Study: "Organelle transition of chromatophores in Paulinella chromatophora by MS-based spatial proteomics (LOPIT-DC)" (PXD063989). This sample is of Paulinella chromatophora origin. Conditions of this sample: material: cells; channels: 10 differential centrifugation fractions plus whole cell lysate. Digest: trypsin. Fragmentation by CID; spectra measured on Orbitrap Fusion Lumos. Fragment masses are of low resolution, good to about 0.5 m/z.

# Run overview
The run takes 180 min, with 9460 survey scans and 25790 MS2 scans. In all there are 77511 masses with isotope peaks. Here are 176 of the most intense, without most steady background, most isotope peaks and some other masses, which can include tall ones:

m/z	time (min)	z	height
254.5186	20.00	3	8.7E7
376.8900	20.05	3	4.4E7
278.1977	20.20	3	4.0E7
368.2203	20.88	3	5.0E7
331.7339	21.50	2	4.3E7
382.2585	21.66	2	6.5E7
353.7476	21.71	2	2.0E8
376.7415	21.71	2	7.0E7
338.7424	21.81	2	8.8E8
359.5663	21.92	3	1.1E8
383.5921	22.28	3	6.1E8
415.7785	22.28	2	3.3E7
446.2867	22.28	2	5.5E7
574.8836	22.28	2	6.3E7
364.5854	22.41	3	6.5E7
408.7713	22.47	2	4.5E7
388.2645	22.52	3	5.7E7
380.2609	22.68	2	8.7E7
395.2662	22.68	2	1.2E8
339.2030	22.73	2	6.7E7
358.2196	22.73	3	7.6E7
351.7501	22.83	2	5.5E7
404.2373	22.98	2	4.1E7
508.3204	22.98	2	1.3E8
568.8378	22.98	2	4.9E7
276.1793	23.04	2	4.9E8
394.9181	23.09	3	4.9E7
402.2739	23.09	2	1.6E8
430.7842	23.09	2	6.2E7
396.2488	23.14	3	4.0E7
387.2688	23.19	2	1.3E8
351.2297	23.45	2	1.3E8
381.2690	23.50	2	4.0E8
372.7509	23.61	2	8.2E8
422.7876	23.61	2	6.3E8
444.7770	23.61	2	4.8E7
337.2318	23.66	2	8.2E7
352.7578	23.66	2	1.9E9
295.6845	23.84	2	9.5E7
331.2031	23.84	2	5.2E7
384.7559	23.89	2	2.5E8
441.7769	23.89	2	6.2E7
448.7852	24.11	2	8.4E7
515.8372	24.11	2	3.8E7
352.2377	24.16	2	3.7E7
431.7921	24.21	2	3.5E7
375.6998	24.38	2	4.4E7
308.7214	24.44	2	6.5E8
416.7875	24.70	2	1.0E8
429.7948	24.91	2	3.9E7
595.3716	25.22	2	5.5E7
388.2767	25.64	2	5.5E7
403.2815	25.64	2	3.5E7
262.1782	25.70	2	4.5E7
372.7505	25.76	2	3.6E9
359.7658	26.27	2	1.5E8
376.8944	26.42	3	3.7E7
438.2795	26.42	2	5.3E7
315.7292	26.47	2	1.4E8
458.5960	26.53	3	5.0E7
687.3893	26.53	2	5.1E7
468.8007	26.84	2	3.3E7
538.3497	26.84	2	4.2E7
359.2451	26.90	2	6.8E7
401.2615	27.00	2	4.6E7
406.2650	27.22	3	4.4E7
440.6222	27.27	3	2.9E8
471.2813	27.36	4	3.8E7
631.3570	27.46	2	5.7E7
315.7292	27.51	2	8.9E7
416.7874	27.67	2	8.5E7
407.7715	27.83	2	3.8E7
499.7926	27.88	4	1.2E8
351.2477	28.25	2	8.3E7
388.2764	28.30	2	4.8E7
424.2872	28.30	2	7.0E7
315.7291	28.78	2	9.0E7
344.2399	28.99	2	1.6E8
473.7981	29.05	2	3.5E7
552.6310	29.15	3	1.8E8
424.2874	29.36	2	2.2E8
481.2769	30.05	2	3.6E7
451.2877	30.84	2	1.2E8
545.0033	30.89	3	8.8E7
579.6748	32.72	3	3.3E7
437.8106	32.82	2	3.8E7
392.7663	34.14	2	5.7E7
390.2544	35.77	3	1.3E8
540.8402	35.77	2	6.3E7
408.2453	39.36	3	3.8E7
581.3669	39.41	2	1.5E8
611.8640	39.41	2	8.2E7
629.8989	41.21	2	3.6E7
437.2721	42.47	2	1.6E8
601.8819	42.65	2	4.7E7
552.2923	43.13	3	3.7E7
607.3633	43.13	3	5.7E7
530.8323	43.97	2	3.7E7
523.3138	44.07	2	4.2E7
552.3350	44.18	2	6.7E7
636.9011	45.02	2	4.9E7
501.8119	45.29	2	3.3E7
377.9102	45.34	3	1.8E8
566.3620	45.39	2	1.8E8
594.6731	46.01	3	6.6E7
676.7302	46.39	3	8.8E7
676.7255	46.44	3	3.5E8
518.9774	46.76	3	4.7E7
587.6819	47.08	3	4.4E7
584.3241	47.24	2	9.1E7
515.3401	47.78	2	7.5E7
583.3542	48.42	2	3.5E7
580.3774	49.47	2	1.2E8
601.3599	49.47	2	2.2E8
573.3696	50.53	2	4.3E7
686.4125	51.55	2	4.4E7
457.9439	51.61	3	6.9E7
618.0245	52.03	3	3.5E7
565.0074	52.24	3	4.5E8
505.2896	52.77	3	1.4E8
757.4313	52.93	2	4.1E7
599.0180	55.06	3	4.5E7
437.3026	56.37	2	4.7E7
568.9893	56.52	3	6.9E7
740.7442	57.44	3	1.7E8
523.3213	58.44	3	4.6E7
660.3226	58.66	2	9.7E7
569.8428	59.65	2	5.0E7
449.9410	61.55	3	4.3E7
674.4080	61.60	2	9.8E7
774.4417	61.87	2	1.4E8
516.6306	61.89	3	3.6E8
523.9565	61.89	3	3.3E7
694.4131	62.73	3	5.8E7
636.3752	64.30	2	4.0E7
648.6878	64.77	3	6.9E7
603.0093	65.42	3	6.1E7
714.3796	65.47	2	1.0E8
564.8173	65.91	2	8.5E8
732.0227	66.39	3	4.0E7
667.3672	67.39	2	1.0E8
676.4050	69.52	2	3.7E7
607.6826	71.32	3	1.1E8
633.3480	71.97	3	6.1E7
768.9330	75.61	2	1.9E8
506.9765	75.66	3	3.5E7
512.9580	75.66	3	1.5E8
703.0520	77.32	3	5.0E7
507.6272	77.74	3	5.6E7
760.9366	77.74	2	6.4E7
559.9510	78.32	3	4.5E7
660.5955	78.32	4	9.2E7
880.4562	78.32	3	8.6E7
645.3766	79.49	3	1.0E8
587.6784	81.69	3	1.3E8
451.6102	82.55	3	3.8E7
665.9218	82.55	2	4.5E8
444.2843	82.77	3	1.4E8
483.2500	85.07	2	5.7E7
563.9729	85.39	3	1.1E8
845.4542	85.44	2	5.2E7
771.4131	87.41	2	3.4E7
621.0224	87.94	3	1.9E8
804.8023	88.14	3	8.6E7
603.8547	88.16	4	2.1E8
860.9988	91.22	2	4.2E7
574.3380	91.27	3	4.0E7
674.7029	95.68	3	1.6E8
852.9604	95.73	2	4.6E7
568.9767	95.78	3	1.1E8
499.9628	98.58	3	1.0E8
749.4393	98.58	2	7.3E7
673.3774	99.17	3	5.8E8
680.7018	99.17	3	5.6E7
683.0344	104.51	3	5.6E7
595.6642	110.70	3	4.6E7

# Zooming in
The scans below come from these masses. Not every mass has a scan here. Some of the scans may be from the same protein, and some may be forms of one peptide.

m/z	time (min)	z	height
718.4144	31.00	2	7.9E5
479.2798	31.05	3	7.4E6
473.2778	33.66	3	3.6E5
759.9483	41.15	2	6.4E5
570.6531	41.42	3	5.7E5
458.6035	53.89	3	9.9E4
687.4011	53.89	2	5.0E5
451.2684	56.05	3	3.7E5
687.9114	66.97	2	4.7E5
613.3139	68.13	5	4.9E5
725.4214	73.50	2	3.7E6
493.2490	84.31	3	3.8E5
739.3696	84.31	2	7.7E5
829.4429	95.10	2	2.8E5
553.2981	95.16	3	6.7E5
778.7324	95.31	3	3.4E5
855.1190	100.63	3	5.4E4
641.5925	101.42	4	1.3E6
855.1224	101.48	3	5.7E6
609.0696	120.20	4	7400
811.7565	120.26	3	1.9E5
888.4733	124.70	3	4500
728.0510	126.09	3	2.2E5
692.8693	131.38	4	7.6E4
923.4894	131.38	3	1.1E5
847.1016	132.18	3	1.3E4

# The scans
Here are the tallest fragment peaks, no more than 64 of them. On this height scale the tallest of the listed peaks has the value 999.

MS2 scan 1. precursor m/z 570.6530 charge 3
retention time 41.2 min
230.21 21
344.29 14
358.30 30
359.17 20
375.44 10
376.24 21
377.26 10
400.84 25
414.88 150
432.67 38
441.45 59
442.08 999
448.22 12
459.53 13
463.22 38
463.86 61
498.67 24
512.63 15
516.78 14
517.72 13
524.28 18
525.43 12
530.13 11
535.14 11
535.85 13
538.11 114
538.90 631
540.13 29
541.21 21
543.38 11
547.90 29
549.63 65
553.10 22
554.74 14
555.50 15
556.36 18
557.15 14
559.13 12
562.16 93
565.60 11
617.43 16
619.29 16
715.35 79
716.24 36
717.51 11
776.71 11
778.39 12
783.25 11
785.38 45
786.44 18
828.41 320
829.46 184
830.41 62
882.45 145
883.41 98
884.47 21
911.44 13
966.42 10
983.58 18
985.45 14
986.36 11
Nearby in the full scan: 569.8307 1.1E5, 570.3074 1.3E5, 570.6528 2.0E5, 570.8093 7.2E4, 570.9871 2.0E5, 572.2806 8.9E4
Candidate peptides:
  RLPQGYIPPAGSANLR [good, 85%]
From: Photosystem II CP47 reaction center protein (psbB, B1X541, Paulinella chromatophora)
Fragment annotation: {"b6^2+": 358.30, "b7^2+": 414.88, "y9-H2O^2+": 432.67, "y9^2+": 442.08, "b8^2+": 463.22, "b10-H2O^2+": 538.11, "b6": 715.35, "b6 isotope": 716.24, "y8": 785.38, "y8 isotope": 786.44, "b7": 828.41, "b7 isotope": 829.46, "y9": 882.45, "y9 isotope": 883.41}

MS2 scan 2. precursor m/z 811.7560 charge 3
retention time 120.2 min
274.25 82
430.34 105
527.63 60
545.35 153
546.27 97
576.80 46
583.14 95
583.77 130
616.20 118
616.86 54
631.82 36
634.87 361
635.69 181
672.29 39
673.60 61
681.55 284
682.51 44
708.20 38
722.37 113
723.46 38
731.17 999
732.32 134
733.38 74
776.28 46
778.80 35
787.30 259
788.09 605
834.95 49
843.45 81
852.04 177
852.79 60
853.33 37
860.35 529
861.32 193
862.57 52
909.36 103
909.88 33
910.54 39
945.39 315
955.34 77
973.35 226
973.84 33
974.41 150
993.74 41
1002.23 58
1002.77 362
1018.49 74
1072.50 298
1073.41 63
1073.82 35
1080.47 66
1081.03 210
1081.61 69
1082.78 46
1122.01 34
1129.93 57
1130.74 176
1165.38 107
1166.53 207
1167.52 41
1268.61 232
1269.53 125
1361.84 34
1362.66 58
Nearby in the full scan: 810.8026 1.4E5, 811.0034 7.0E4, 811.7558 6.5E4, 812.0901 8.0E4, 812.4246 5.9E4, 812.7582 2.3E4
Candidate peptides:
  RLPNFFENFPVVLEDADGVVR [firm, 99%]
From: Photosystem II CP47 reaction center protein (psbB, B1X541, Paulinella chromatophora)
Fragment annotation: {"y2": 274.25, "y5": 545.35, "b9^2+": 583.77, "y6": 616.20, "b10^2+": 631.82, "y12^2+": 634.87, "b11-H2O^2+": 672.29, "b11^2+": 681.55, "y13^2+": 708.20, "b12-NH3^2+ or b12-H2O^2+": 722.37, "y7 or b12^2+": 731.17, "b13^2+": 787.30, "b14^2+": 852.04, "y8": 860.35, "y8 isotope": 861.32, "b15^2+": 909.36, "b16^2+": 945.39, "y9-H2O": 955.34, "y9": 973.35, "b17^2+": 1002.77, "b8": 1018.49, "y10": 1072.50, "b19^2+": 1081.03, "b9": 1165.38, "y12": 1268.61, "y12 isotope": 1269.53}

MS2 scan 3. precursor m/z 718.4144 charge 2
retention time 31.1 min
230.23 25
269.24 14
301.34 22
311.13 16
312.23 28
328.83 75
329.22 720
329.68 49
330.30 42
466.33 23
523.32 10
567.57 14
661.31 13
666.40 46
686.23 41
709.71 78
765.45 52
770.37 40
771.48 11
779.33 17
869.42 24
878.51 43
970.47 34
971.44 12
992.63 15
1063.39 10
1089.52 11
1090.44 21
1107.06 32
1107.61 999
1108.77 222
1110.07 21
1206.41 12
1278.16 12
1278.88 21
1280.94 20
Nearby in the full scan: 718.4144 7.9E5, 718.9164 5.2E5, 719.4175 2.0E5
Candidate peptides:
  (+229.16)-VHTVVINDPGR [firm, 99%]
From: Photosystem II CP47 reaction center protein (psbB, B1X541, Paulinella chromatophora)
Fragment annotation: {"a1": 301.34, "y3-H2O": 311.13, "y3-NH3": 312.23, "y3 or b1": 329.22, "b2": 466.33, "b4": 666.40, "b5": 765.45, "y7": 770.37, "y7 isotope": 771.48, "y8": 869.42, "b6": 878.51, "y9": 970.47, "y9 isotope": 971.44, "b7": 992.63, "y10": 1107.61, "y10 isotope": 1108.77}

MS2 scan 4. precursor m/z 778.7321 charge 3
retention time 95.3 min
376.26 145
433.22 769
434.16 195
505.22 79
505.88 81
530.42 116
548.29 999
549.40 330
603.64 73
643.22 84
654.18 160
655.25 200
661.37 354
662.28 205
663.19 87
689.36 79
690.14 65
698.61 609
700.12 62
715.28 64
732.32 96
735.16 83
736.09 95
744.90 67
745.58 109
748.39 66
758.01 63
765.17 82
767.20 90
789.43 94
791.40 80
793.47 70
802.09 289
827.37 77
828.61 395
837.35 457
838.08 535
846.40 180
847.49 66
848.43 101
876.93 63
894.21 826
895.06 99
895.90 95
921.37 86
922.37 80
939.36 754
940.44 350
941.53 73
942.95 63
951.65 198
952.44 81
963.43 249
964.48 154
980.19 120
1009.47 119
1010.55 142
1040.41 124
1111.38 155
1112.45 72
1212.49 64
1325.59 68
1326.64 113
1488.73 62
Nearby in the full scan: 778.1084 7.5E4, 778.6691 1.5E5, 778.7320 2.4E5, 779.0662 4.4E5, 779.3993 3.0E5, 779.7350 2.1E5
Candidate peptides:
  YSFEQQGVTATIYGGALDGK(+229.16) [firm, 99%]
From: Photosystem II CP47 reaction center protein (psbB, B1X541, Paulinella chromatophora)
Fragment annotation: {"y1": 376.26, "y2": 433.22, "y2 isotope": 434.16, "y8^2+": 505.22, "y3": 548.29, "y3 isotope": 549.40, "b12-H2O^2+": 654.18, "b5": 655.25, "y4": 661.37, "y12-H2O^2+": 689.36, "y12^2+": 698.61, "y5-NH3": 715.28, "y5": 732.32, "b13^2+": 744.90, "y13^2+": 748.39, "b6-H2O": 765.17, "y6": 789.43, "b15^2+": 802.09, "b16-H2O^2+": 828.61, "b16^2+": 837.35, "y7": 846.40, "y7 isotope": 847.49, "b17^2+": 894.21, "b8-H2O": 921.37, "b8": 939.36, "b8 isotope": 940.44, "b18^2+": 951.65, "b19^2+": 980.19, "y8": 1009.47, "b9": 1040.41, "b10": 1111.38, "b10 isotope": 1112.45, "b11": 1212.49, "b12": 1325.59, "b13": 1488.73}

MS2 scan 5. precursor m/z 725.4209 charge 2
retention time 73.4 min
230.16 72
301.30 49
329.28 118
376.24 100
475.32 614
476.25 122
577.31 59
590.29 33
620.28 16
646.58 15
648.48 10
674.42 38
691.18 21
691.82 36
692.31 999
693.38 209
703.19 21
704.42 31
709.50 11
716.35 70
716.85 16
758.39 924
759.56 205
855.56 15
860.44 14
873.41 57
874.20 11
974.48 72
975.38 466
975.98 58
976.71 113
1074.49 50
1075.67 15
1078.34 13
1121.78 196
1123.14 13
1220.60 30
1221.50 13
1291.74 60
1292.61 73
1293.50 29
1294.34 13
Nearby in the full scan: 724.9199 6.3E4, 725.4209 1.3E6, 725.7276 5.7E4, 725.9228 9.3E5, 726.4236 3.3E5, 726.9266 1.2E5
Candidate peptides:
  (+229.16)-VFTDPADVK(+229.16) [firm, 99%]
From: Photosystem II CP47 reaction center protein (psbB, B1X541, Paulinella chromatophora)
Fragment annotation: {"a1": 301.30, "b1": 329.28, "y1": 376.24, "y2": 475.32, "b2": 476.25, "b3": 577.31, "y3": 590.29, "b4-H2O": 674.42, "b4": 692.31, "b4 isotope": 693.38, "precursor-H2O^2+": 716.35, "y5": 758.39, "y5 isotope": 759.56, "b6": 860.44, "y6": 873.41, "y7": 974.48, "b7": 975.38, "b8": 1074.49, "b8 isotope": 1075.67}

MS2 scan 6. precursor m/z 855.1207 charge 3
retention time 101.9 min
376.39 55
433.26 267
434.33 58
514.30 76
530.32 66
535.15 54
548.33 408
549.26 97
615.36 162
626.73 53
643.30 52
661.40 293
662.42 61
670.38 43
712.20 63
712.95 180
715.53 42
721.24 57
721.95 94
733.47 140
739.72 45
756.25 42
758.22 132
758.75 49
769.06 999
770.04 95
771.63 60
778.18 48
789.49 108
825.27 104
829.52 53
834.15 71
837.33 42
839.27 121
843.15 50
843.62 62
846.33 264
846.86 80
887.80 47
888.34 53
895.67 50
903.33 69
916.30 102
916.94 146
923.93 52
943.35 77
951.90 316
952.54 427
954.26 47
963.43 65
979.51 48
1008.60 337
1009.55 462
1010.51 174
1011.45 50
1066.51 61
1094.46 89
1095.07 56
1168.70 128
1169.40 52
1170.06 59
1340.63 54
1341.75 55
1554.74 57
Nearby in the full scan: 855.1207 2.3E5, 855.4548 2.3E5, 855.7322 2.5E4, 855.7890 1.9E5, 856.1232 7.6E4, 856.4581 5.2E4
Against scan 4, the neutral mass is about 229.17 Da heavier. Recurring here: that scan's y1, y2, y3, y4, y6, y7 and y8. Shifted by that mass, divided by the ion's charge: that scan's b8 to 1168.70, b10 to 1340.63, b12 to 1554.74, b15^2+ to 916.94, b16^2+ to 951.90.
Candidate peptides:
  (+229.16)-YSFEQQGVTATIYGGALDGK(+229.16) [firm, 99%]
From: Photosystem II CP47 reaction center protein (psbB, B1X541, Paulinella chromatophora)
Fragment annotation: {"y1": 376.39, "y2": 433.26, "y2 isotope": 434.33, "y3-H2O": 530.32, "y3": 548.33, "y3 isotope": 549.26, "y4-H2O": 643.30, "y4": 661.40, "y4 isotope": 662.42, "b4": 756.25, "b12-H2O^2+": 769.06, "y6": 789.49, "y7-NH3": 829.52, "y7": 846.33, "b15^2+": 916.94, "b16^2+": 951.90, "b17^2+": 1008.60, "y8": 1009.55, "y8 isotope": 1010.51, "b19^2+": 1094.46, "b8": 1168.70, "b10": 1340.63, "b10 isotope": 1341.75, "b12": 1554.74}

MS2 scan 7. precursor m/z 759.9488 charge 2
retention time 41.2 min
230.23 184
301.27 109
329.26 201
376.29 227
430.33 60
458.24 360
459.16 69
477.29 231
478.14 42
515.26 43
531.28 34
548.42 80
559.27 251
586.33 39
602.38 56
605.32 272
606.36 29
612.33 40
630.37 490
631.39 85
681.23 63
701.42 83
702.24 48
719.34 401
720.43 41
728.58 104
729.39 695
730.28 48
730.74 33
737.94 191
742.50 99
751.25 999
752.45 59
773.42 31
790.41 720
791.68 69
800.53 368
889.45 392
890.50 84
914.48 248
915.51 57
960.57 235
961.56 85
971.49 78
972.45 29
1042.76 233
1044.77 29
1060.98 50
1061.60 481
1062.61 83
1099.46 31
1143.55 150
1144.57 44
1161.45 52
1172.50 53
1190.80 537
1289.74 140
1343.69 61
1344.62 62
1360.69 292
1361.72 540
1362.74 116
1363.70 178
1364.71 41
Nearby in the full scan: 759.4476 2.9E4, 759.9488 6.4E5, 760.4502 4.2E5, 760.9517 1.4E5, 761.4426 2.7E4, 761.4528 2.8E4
Candidate peptides:
  (+229.16)-VETAVANGATK(+229.16) [firm, 99%]
From: Photosystem II CP47 reaction center protein (psbB, B1X541, Paulinella chromatophora)
Fragment annotation: {"a1": 301.27, "b1": 329.26, "y1": 376.29, "a2": 430.33, "b2": 458.24, "b2 isotope": 459.16, "y2": 477.29, "y2 isotope": 478.14, "y3": 548.42, "b3": 559.27, "a4": 602.38, "y4": 605.32, "y4 isotope": 606.36, "b4-H2O": 612.33, "b4": 630.37, "b4 isotope": 631.39, "y5-H2O or a5": 701.42, "y5": 719.34, "y5 isotope": 720.43, "b5": 729.39, "b5 isotope": 730.28, "precursor-H2O^2+": 751.25, "y6-NH3": 773.42, "y6": 790.41, "b6": 800.53, "y7": 889.45, "y7 isotope": 890.50, "b7": 914.48, "b7 isotope": 915.51, "y8": 960.57, "y8 isotope": 961.56, "b8": 971.49, "b8 isotope": 972.45, "y9": 1061.60, "y9 isotope": 1062.61, "b10": 1143.55, "b10 isotope": 1144.57, "y10": 1190.80}

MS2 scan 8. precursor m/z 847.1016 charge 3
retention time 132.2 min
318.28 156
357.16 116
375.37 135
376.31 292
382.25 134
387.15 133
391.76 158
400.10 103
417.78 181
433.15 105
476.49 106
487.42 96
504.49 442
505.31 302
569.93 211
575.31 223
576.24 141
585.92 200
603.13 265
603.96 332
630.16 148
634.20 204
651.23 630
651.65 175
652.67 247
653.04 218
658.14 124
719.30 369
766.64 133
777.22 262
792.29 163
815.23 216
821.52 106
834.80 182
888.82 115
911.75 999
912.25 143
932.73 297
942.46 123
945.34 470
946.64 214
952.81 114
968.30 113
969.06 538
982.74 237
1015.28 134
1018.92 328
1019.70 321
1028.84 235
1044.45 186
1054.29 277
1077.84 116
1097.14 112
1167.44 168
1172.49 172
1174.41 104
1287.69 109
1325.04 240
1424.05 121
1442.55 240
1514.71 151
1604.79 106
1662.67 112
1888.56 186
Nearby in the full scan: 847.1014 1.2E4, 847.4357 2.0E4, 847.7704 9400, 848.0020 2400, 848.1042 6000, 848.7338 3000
Candidate peptides:
  DVFAGIDPDLGDQVEFGLFQK(+229.16) [firm, 99%]
From: Photosystem II CP47 reaction center protein (psbB, B1X541, Paulinella chromatophora)
Fragment annotation: {"y1": 376.31, "b4": 433.15, "y2": 504.49, "a6": 575.31, "b6": 603.13, "y3": 651.23, "b8": 815.23, "y5": 821.52, "b17^2+": 888.82, "y14^2+": 911.75, "b9-H2O": 912.25, "b18^2+": 945.34, "y15^2+": 969.06, "b19^2+": 1018.92, "y17^2+": 1054.29, "b14": 1442.55}

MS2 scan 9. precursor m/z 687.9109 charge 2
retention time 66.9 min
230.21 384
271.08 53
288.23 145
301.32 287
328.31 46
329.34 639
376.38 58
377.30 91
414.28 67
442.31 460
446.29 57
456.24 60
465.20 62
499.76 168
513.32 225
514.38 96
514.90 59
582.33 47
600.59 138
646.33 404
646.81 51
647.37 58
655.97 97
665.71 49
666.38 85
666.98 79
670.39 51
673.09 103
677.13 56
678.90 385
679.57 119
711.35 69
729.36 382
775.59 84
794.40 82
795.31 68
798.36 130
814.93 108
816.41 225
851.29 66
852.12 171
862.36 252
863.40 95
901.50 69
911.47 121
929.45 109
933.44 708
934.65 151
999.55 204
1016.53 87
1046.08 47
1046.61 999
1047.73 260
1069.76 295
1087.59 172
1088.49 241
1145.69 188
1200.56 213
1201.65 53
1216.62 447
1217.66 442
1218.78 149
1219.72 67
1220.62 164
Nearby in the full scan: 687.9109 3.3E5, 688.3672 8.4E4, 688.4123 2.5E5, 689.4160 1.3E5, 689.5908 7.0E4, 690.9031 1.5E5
Candidate peptides:
  (+229.16)-VIASESISAIR [firm, 99%]
From: Translation factor GUF1 homolog, organellar chromatophore (lepA, B1X3K4, Paulinella chromatophora)
Fragment annotation: {"y2": 288.23, "a1": 301.32, "b1": 329.34, "a2": 414.28, "b2": 442.31, "y4": 446.29, "b3": 513.32, "b3 isotope": 514.38, "y10-H2O^2+": 514.90, "b4-H2O": 582.33, "y6": 646.33, "precursor-H2O^2+": 678.90, "b5-H2O": 711.35, "b5": 729.36, "b6-H2O": 798.36, "b6": 816.41, "y8": 862.36, "y8 isotope": 863.40, "a7": 901.50, "b7-H2O": 911.47, "b7": 929.45, "y9": 933.44, "b8": 1016.53, "y10": 1046.61, "y10 isotope": 1047.73, "b9": 1087.59, "b10": 1200.56, "b10 isotope": 1201.65}

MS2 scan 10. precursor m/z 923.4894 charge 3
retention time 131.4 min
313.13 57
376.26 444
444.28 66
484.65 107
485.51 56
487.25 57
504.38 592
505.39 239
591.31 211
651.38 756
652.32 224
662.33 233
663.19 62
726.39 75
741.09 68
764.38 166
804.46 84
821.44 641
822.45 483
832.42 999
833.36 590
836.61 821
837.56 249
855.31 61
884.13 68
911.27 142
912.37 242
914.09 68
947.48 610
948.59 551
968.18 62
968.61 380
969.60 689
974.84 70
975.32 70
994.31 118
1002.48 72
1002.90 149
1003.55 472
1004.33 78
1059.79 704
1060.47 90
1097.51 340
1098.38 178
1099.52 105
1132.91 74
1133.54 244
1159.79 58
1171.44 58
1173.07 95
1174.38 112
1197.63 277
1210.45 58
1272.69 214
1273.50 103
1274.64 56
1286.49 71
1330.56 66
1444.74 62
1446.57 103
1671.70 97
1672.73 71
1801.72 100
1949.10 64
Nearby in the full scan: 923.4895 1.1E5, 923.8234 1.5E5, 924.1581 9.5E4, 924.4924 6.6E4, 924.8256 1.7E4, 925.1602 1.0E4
Compared with scan 8, this peptide measures about 229.16 Da heavier. Shared peaks include that scan's y1, y2, y3, y5 and y14^2+. Moved by the same mass, divided by the ion's charge: scan 8's b4 to 662.33, b6 to 832.42, b14 to 1671.70, b17^2+ to 1002.90, b18^2+ to 1059.79.
Candidate peptides:
  (+229.16)-DVFAGIDPDLGDQVEFGLFQK(+229.16) [firm, 99%]
From: Photosystem II CP47 reaction center protein (psbB, B1X541, Paulinella chromatophora)
Fragment annotation: {"y1": 376.26, "b2": 444.28, "y6^2+": 484.65, "y2-NH3": 487.25, "y2": 504.38, "y2 isotope": 505.39, "b3": 591.31, "y3": 651.38, "y3 isotope": 652.32, "b4": 662.33, "b4 isotope": 663.19, "y4": 764.38, "y5-NH3 or a6": 804.46, "y5": 821.44, "b6": 832.42, "b6 isotope": 833.36, "b14^2+": 836.61, "y14^2+": 911.27, "b7": 947.48, "y6": 968.61, "b17^2+": 1002.90, "b18^2+": 1059.79, "y7": 1097.51, "y7 isotope": 1098.38, "b19^2+": 1133.54, "b10": 1272.69, "b10 isotope": 1273.50, "b12": 1444.74, "b14": 1671.70, "b14 isotope": 1672.73}

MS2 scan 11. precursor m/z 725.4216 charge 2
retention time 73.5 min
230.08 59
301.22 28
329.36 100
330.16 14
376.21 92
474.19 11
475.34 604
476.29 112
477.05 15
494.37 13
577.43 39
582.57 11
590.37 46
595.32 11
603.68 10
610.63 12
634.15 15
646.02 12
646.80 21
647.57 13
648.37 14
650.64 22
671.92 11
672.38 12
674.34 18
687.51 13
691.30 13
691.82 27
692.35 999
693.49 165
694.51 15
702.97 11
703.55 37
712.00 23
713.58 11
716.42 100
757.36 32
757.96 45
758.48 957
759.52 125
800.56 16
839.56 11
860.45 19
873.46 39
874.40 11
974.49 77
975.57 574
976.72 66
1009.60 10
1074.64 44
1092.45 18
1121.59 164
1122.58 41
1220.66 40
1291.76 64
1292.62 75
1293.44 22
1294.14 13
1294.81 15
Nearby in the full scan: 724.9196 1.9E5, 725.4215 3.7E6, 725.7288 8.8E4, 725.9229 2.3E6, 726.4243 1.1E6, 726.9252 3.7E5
The same precursor as scan 5 and at about the same time. Recurring here: scan 5's b7, b8, y1, y2, y3, y5, y6 and y7.
Candidate peptides:
  (+229.16)-VFTDPADVK(+229.16) [firm, 99%]
From: Photosystem II CP47 reaction center protein (psbB, B1X541, Paulinella chromatophora)
Fragment annotation: {"a1": 301.22, "b1": 329.36, "y1": 376.21, "y2": 475.34, "b2": 476.29, "b3": 577.43, "y3": 590.37, "b4": 692.35, "b4 isotope": 693.49, "precursor-H2O^2+": 716.42, "y5": 758.48, "y5 isotope": 759.52, "b6": 860.45, "y6": 873.46, "y6 isotope": 874.40, "y7": 974.49, "b7": 975.57, "b7 isotope": 976.72, "b8": 1074.64, "y8": 1121.59, "y8 isotope": 1122.58}

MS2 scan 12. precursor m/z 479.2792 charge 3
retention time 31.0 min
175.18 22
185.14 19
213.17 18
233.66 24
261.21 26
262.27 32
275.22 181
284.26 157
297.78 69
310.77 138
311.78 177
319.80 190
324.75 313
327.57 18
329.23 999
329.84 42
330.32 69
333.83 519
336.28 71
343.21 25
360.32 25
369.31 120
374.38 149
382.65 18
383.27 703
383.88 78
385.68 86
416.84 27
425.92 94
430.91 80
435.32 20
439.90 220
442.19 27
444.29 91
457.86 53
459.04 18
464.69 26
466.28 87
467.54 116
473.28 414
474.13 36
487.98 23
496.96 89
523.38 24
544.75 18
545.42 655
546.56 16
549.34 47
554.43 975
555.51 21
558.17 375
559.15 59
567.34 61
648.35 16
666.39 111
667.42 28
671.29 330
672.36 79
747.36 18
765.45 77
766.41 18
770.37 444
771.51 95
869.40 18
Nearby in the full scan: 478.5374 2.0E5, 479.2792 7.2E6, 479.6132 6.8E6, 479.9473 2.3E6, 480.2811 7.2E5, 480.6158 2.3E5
Same neutral mass as scan 3, in a different charge state and at about the same time. The peaks in common include that scan's b2, b4, b5 and y7.
Candidate peptides:
  (+229.16)-VHTVVINDPGR [firm, 99%]
From: Photosystem II CP47 reaction center protein (psbB, B1X541, Paulinella chromatophora)
Fragment annotation: {"y1": 175.18, "b2^2+": 233.66, "b3^2+": 284.26, "b1 or y3": 329.23, "b4^2+": 333.83, "y6^2+": 336.28, "b5-H2O^2+": 374.38, "b5^2+": 383.27, "y7^2+": 385.68, "b6^2+": 439.90, "y4": 444.29, "b2": 466.28, "precursor-H2O^3+": 473.28, "b7^2+": 496.96, "b8-H2O^2+ or y10-H2O^2+": 545.42, "b3-H2O": 549.34, "y10^2+ or b8^2+": 554.43, "y5": 558.17, "y5 isotope": 559.15, "b3": 567.34, "b4": 666.39, "b4 isotope": 667.42, "y6": 671.29, "y6 isotope": 672.36, "b5": 765.45, "b5 isotope": 766.41, "y7": 770.37, "y7 isotope": 771.51}

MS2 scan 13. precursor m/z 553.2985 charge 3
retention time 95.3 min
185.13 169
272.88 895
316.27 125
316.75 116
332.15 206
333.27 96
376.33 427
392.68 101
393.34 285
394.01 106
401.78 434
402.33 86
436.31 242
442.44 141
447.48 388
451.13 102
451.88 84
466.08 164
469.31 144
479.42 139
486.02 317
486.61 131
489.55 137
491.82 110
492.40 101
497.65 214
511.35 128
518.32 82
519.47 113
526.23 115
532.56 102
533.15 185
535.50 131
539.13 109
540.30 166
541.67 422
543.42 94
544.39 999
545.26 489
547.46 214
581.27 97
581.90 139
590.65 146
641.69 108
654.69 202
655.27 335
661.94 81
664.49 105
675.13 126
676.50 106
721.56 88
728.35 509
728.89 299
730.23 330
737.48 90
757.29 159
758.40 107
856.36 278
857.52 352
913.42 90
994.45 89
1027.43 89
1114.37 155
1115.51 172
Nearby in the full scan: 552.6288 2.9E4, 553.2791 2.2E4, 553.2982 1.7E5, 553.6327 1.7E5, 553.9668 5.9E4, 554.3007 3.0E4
Candidate peptides:
  LAFFDYVGNSPAK(+229.16) [firm, 99%]
From: Photosystem II CP47 reaction center protein (psbB, B1X541, Paulinella chromatophora)
Fragment annotation: {"b2": 185.13, "y3^2+": 272.88, "y4^2+": 316.27, "b3": 332.15, "y1": 376.33, "y6^2+": 401.78, "y2": 447.48, "b4": 479.42, "y8^2+": 533.15, "y3": 544.39, "y3 isotope": 545.26, "precursor-H2O^3+": 547.46, "y9^2+": 590.65, "y11-H2O^2+ or y5-NH3": 728.35, "y11^2+": 737.48, "b6": 757.29, "b7": 856.36, "b8": 913.42, "b9": 1027.43, "b10": 1114.37}

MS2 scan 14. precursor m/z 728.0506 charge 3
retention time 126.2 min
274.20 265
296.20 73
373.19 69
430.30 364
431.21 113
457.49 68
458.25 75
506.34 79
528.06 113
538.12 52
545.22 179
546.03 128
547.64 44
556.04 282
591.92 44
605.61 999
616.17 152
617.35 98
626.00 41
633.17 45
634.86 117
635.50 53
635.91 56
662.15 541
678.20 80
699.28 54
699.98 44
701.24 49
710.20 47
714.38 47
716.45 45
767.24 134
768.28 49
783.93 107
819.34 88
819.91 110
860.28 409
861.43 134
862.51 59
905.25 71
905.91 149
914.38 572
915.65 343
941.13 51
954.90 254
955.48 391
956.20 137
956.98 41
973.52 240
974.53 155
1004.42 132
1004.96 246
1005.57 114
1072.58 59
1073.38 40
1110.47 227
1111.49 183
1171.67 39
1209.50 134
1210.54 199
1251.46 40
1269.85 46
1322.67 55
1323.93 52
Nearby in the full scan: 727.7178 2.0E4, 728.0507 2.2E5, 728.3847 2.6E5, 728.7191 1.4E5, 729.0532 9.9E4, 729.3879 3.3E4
Relative to scan 2, this peptide measures about 251.12 Da lighter. The peaks in common include that scan's y2, y5, y6, y8, y9, y10 and y12^2+. Moved by the same mass, divided by the ion's charge: scan 2's b8 to 767.24 (b4 here), b9 to 914.38 (b5 here), b13^2+ to 662.15 (b9^2+ here), b15^2+ to 783.93 (b11^2+ here), b16^2+ to 819.91 (b12^2+ here).
Candidate peptides:
  (+229.16)-FFENFPVVLEDADGVVR [firm, 99%]
From: Photosystem II CP47 reaction center protein (psbB, B1X541, Paulinella chromatophora)
Fragment annotation: {"y2": 274.20, "y3": 373.19, "y4": 430.30, "y4 isotope": 431.21, "y5": 545.22, "b8^2+": 605.61, "y6": 616.17, "y12^2+": 634.86, "b9^2+": 662.15, "y13-H2O^2+": 699.28, "b4": 767.24, "b4 isotope": 768.28, "b11^2+": 783.93, "b12^2+": 819.91, "y8": 860.28, "y8 isotope": 861.43, "b14^2+": 905.91, "b5": 914.38, "b15^2+": 954.90, "y9": 973.52, "y9 isotope": 974.53, "b16^2+": 1004.96, "y10": 1072.58, "y10 isotope": 1073.38, "b7": 1110.47, "b7 isotope": 1111.49, "y11": 1171.67, "b8": 1209.50, "b9": 1322.67}

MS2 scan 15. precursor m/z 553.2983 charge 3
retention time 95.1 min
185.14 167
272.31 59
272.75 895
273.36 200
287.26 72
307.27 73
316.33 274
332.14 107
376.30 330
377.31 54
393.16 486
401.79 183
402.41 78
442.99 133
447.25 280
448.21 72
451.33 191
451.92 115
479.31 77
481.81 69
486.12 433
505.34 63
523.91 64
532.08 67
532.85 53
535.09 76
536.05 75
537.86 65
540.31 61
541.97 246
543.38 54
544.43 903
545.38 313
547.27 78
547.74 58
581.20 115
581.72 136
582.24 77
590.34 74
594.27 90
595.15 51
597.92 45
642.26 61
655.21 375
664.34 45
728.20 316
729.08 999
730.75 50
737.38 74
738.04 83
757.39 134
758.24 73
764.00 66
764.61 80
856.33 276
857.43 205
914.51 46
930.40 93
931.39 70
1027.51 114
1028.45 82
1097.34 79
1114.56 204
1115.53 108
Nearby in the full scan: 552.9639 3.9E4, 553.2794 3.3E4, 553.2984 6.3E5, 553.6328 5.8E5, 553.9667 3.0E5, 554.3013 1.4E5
Same precursor as scan 13 and at about the same time. Shared peaks include scan 13's y1, y2, y3, y3^2+, y4^2+, y6^2+, y9^2+ and y11^2+.
Candidate peptides:
  LAFFDYVGNSPAK(+229.16) [firm, 99%]
From: Photosystem II CP47 reaction center protein (psbB, B1X541, Paulinella chromatophora)
Fragment annotation: {"b2": 185.14, "y3^2+": 272.75, "y4^2+": 316.33, "b3": 332.14, "y1": 376.30, "y1 isotope": 377.31, "y6^2+": 401.79, "y2": 447.25, "y7^2+ or a4": 451.33, "b4": 479.31, "b9-H2O^2+": 505.34, "y8-H2O^2+": 523.91, "y3": 544.43, "y3 isotope": 545.38, "y9^2+": 590.34, "b5": 594.27, "y11^2+": 737.38, "b6": 757.39, "b6 isotope": 758.24, "y12-H2O^2+": 764.00, "b7": 856.33, "b9": 1027.51, "b9 isotope": 1028.45, "b10": 1114.56, "b10 isotope": 1115.53}

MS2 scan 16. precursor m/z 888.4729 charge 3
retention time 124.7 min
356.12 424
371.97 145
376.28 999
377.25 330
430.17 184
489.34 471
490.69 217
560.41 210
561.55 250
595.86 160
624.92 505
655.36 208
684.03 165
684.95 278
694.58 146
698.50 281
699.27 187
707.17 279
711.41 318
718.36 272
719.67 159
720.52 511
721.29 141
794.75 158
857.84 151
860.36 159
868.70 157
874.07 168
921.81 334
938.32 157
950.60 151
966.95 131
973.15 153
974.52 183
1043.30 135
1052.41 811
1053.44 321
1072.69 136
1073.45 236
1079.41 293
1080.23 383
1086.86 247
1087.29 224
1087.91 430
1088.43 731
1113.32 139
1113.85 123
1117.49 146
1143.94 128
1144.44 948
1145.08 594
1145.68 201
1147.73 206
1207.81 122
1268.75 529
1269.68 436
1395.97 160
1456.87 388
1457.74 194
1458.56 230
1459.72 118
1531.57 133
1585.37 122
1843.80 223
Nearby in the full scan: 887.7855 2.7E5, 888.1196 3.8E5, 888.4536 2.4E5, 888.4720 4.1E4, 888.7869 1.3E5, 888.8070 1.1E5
Relative to scan 2, the neutral mass is about 230.15 Da heavier. Shared peaks include that scan's y8, y10 and y12. Shifted by that mass, divided by the ion's charge: scan 2's b9 to 1395.97, b9^2+ to 698.50, b14^2+ to 966.95.
Candidate peptides:
  (+229.16)-RLPN(+0.98)FFENFPVVLEDADGVVR [fair, 75%]
From: Photosystem II CP47 reaction center protein (psbB, B1X541, Paulinella chromatophora), if the peptide is right
Fragment annotation: {"y4": 430.17, "b8^2+": 624.92, "b9^2+": 698.50, "b4": 711.41, "y8": 860.36, "b14^2+": 966.95, "y10": 1072.69, "b17^2+ or b7-NH3": 1117.49, "y12": 1268.75, "y12 isotope": 1269.68, "b9": 1395.97}

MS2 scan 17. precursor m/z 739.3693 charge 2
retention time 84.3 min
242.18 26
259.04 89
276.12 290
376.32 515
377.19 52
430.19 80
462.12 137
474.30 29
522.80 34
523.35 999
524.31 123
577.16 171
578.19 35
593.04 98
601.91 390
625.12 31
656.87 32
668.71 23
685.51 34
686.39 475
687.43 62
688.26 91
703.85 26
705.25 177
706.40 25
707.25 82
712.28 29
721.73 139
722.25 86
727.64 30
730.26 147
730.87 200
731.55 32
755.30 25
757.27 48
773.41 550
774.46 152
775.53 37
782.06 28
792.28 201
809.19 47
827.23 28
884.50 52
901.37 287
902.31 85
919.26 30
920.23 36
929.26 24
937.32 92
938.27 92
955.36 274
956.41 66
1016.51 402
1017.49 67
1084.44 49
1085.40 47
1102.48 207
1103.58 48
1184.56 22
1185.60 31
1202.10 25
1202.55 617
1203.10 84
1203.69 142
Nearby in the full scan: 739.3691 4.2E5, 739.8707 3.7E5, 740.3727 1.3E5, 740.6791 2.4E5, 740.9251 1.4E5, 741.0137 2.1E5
Candidate peptides:
  FQWDQSYFK(+229.16) [firm, 99%]
From: Photosystem II CP47 reaction center protein (psbB, B1X541, Paulinella chromatophora)
Fragment annotation: {"b2-NH3": 259.04, "b2": 276.12, "y1": 376.32, "y1 isotope": 377.19, "b3": 462.12, "y2": 523.35, "y2 isotope": 524.31, "b4": 577.16, "b4 isotope": 578.19, "y7^2+": 601.91, "y3": 686.39, "y3 isotope": 687.43, "b5-NH3": 688.26, "b5": 705.25, "b5 isotope": 706.40, "precursor-H2O^2+": 730.26, "y4-H2O": 755.30, "y4": 773.41, "y4 isotope": 774.46, "b6": 792.28, "y5-NH3": 884.50, "y5": 901.37, "y5 isotope": 902.31, "b7-H2O": 937.32, "b7-NH3": 938.27, "b7": 955.36, "b7 isotope": 956.41, "y6": 1016.51, "y6 isotope": 1017.49, "b8-H2O": 1084.44, "b8": 1102.48, "b8 isotope": 1103.58, "y7-H2O": 1184.56, "y7-NH3": 1185.60, "y7": 1202.55}

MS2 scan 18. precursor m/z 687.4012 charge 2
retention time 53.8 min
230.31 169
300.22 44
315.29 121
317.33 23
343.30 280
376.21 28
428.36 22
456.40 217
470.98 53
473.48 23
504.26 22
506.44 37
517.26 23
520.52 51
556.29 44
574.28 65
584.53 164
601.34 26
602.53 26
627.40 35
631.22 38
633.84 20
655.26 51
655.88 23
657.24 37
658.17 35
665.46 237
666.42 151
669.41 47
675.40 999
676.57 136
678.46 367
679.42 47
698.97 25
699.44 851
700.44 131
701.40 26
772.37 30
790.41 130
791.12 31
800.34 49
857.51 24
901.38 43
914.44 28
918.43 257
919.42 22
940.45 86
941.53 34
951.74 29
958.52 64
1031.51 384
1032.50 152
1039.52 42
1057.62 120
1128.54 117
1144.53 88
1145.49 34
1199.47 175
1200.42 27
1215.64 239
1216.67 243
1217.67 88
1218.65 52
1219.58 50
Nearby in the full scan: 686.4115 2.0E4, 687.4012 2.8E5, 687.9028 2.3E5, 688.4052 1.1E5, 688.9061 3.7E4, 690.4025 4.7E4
Candidate peptides:
  (+229.16)-LLQDTGTVAAR [firm, 99%]
From: Translation factor GUF1 homolog, organellar chromatophore (lepA, B1X3K4, Paulinella chromatophora)
Fragment annotation: {"y3-NH3": 300.22, "a1": 315.29, "y3": 317.33, "b1": 343.30, "a2": 428.36, "b2": 456.40, "y5": 517.26, "y6": 574.28, "b3": 584.53, "y7": 675.40, "y7 isotope": 676.57, "precursor-H2O^2+": 678.46, "b4": 699.44, "b4 isotope": 700.44, "y8-H2O": 772.37, "y8": 790.41, "b5": 800.34, "b6": 857.51, "y9-NH3": 901.38, "y9": 918.43, "y9 isotope": 919.42, "b7-H2O": 940.45, "b7": 958.52, "y10": 1031.51, "y10 isotope": 1032.50, "b8-H2O": 1039.52, "b8": 1057.62, "b9": 1128.54}

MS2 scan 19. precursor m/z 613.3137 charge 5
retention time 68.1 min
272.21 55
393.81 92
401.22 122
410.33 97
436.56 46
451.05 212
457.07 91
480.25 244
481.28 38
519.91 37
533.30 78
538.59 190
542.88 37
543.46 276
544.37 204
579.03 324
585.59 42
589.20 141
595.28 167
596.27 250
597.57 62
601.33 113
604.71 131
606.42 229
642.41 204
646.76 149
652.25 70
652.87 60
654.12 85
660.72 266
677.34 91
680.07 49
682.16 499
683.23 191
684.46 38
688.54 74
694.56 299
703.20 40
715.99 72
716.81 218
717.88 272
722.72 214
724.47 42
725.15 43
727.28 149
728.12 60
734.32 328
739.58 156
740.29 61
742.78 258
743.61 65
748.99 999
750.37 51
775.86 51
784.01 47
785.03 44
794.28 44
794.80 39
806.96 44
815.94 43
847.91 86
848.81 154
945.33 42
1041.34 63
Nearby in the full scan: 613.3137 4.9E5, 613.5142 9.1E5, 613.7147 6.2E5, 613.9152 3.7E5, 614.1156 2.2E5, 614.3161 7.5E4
Candidate peptides:
  (+229.16)-K(+229.16)AQLGEAFEFDRETYHSDGTFR [firm, 99%]
From: Photosystem II CP47 reaction center protein (psbB, B1X541, Paulinella chromatophora)
Fragment annotation: {"b3^2+": 393.81, "y7^2+": 410.33, "y11^3+": 457.07, "y4": 480.25, "y4 isotope": 481.28, "b6^2+": 543.46, "b7^2+": 579.03, "y5": 595.28, "y6": 682.16, "y6 isotope": 683.23, "b14^3+": 694.56, "b9^2+": 716.81, "b15^3+": 748.99, "y13^2+": 815.94, "b11^2+": 847.91, "b14^2+": 1041.34}

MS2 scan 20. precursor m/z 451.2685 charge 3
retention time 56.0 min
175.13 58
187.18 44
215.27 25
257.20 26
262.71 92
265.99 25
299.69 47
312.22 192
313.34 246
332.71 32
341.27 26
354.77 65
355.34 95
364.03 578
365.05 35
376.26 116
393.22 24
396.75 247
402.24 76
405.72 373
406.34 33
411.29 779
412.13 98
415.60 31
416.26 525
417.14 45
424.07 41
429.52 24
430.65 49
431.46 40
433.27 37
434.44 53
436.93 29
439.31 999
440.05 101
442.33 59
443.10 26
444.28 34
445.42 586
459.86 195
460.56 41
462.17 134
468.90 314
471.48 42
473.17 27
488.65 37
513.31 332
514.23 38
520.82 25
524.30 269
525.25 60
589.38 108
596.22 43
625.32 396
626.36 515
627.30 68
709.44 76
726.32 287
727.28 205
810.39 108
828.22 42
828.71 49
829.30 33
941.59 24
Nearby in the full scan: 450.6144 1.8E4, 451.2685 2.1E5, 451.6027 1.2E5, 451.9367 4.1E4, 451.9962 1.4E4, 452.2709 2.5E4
Candidate peptides:
  (+229.16)-ADPLTTIVHR [firm, 99%]
From: Translation factor GUF1 homolog, organellar chromatophore (lepA, B1X3K4, Paulinella chromatophora)
Fragment annotation: {"y1": 175.13, "y4^2+": 262.71, "y2": 312.22, "y5^2+": 313.34, "b5-H2O^2+ or y6-NH3^2+": 355.34, "y6^2+ or b5^2+": 364.03, "y3-H2O": 393.22, "b6-H2O^2+": 405.72, "y3": 411.29, "y3 isotope": 412.13, "b2": 416.26, "b2 isotope": 417.14, "precursor-H2O^3+": 445.42, "y8-H2O^2+": 459.86, "b7-H2O^2+": 462.17, "y8^2+": 468.90, "b3": 513.31, "b3 isotope": 514.23, "b8^2+": 520.82, "y4": 524.30, "y4 isotope": 525.25, "b9^2+": 589.38, "y5": 625.32, "b4": 626.36, "b4 isotope": 627.30, "y6": 726.32, "b6-H2O": 810.39, "b7": 941.59}

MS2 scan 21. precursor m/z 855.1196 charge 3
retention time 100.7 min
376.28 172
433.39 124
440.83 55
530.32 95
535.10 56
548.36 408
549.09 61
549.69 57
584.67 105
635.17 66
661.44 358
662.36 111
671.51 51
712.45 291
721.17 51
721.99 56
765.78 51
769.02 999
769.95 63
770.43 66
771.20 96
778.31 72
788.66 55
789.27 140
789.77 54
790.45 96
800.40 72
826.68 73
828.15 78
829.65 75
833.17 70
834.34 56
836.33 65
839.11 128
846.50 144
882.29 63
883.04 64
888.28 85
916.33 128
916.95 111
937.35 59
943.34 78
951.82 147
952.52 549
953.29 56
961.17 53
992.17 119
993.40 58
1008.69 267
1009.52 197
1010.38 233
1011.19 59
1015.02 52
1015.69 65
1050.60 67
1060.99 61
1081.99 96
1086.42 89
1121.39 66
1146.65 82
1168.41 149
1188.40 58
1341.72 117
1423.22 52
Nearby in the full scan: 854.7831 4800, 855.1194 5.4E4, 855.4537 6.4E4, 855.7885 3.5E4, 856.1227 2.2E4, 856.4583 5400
The same precursor as scan 6. Recurring here: that scan's b16^2+, b17^2+, y1, y2, y3, y4, y7 and y8.
Candidate peptides:
  (+229.16)-YSFEQQGVTATIYGGALDGK(+229.16) [good, 90%]
From: Photosystem II CP47 reaction center protein (psbB, B1X541, Paulinella chromatophora)
Fragment annotation: {"y1": 376.28, "y2": 433.39, "y3-H2O": 530.32, "y3": 548.36, "y4": 661.44, "y4 isotope": 662.36, "b11-H2O^2+": 712.45, "b12-H2O^2+": 769.02, "y7": 846.50, "b14^2+": 888.28, "b15^2+": 916.33, "b16^2+": 951.82, "b17^2+": 1008.69, "y8": 1009.52, "y19^2+": 1086.42}

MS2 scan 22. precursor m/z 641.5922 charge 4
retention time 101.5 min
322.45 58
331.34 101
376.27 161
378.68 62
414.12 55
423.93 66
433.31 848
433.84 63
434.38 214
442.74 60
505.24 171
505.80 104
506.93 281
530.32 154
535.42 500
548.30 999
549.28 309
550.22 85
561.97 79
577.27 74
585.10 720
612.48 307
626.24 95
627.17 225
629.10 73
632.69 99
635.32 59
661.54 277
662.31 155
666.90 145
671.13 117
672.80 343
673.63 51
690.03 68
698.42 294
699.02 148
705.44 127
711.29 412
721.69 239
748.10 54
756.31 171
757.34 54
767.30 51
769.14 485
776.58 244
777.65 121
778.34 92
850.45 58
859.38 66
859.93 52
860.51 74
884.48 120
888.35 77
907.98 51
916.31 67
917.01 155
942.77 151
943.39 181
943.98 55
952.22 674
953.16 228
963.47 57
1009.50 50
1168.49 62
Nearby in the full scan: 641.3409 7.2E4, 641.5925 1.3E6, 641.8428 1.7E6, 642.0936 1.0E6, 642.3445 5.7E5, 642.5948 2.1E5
The same neutral mass as scan 6, at another charge and at about the same time. Recurring here: that scan's b4, b8, b16^2+, y1, y2, y3, y4 and y8.
Candidate peptides:
  (+229.16)-YSFEQQGVTATIYGGALDGK(+229.16) [firm, 99%]
From: Photosystem II CP47 reaction center protein (psbB, B1X541, Paulinella chromatophora)
Fragment annotation: {"y4^2+": 331.34, "y1": 376.27, "y7^2+": 423.93, "y2": 433.31, "y8^2+": 505.24, "b6^2+": 506.93, "y3-H2O": 530.32, "b7^2+": 535.42, "y3": 548.30, "y3 isotope": 549.28, "y9^2+": 561.97, "y10^2+": 612.48, "y4": 661.54, "b10^2+": 671.13, "y12^2+": 698.42, "b11^2+": 721.69, "y13^2+": 748.10, "b4": 756.31, "b4 isotope": 757.34, "b12-H2O^2+": 769.14, "y14^2+": 776.58, "b12^2+": 778.34, "b13-H2O^2+": 850.45, "b13^2+": 859.38, "b5": 884.48, "b16^2+": 952.22, "y8": 1009.50, "b8": 1168.49}

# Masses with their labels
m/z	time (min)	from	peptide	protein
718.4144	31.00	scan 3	(+229.16)-VHTVVINDPGR	psbB
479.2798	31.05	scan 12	(+229.16)-VHTVVINDPGR	psbB
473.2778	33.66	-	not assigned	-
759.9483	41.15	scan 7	(+229.16)-VETAVANGATK(+229.16)	psbB
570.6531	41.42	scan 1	RLPQGYIPPAGSANLR	psbB
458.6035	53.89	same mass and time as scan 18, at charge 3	(+229.16)-LLQDTGTVAAR	lepA
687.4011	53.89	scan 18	(+229.16)-LLQDTGTVAAR	lepA
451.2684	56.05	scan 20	(+229.16)-ADPLTTIVHR	lepA
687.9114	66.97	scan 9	(+229.16)-VIASESISAIR	lepA
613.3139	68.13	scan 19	(+229.16)-K(+229.16)AQLGEAFEFDRETYHSDGTFR	psbB
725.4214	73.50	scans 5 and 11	(+229.16)-VFTDPADVK(+229.16)	psbB
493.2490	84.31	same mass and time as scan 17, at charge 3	FQWDQSYFK(+229.16)	psbB
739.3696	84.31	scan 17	FQWDQSYFK(+229.16)	psbB
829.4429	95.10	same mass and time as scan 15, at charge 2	LAFFDYVGNSPAK(+229.16)	psbB
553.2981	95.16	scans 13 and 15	LAFFDYVGNSPAK(+229.16)	psbB
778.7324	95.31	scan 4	YSFEQQGVTATIYGGALDGK(+229.16)	psbB
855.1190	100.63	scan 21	(+229.16)-YSFEQQGVTATIYGGALDGK(+229.16)	psbB
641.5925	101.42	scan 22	(+229.16)-YSFEQQGVTATIYGGALDGK(+229.16)	psbB
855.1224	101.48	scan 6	(+229.16)-YSFEQQGVTATIYGGALDGK(+229.16)	psbB
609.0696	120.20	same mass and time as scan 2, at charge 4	RLPNFFENFPVVLEDADGVVR	psbB
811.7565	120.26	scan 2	RLPNFFENFPVVLEDADGVVR	psbB
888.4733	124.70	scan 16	(+229.16)-RLPN(+0.98)FFENFPVVLEDADGVVR (uncertain)	psbB, if the peptide is right
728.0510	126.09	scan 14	(+229.16)-FFENFPVVLEDADGVVR	psbB
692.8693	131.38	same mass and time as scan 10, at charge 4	(+229.16)-DVFAGIDPDLGDQVEFGLFQK(+229.16)	psbB
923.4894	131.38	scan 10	(+229.16)-DVFAGIDPDLGDQVEFGLFQK(+229.16)	psbB
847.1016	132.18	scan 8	DVFAGIDPDLGDQVEFGLFQK(+229.16)	psbB

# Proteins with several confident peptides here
- Scans 1, 2, 3, 4, 5, 6, 7, 8, 10, 11, 12, 13, 14, 15, 17, 19, 21 and 22: 11 peptides of Photosystem II CP47 reaction center protein (psbB, B1X541, Paulinella chromatophora). These scans cover residues 8-18, 273-281, 288-298, 309-321, 358-378, 390-418, 423-444, 477-497 and 505-520 of its 520 residues. Scan 16 may belong here too.
- Scans 9, 18 and 20: 3 peptides of Translation factor GUF1 homolog, organellar chromatophore (lepA, B1X3K4, Paulinella chromatophora). These scans cover residues 29-39, 498-507 and 542-552 of its 602 residues.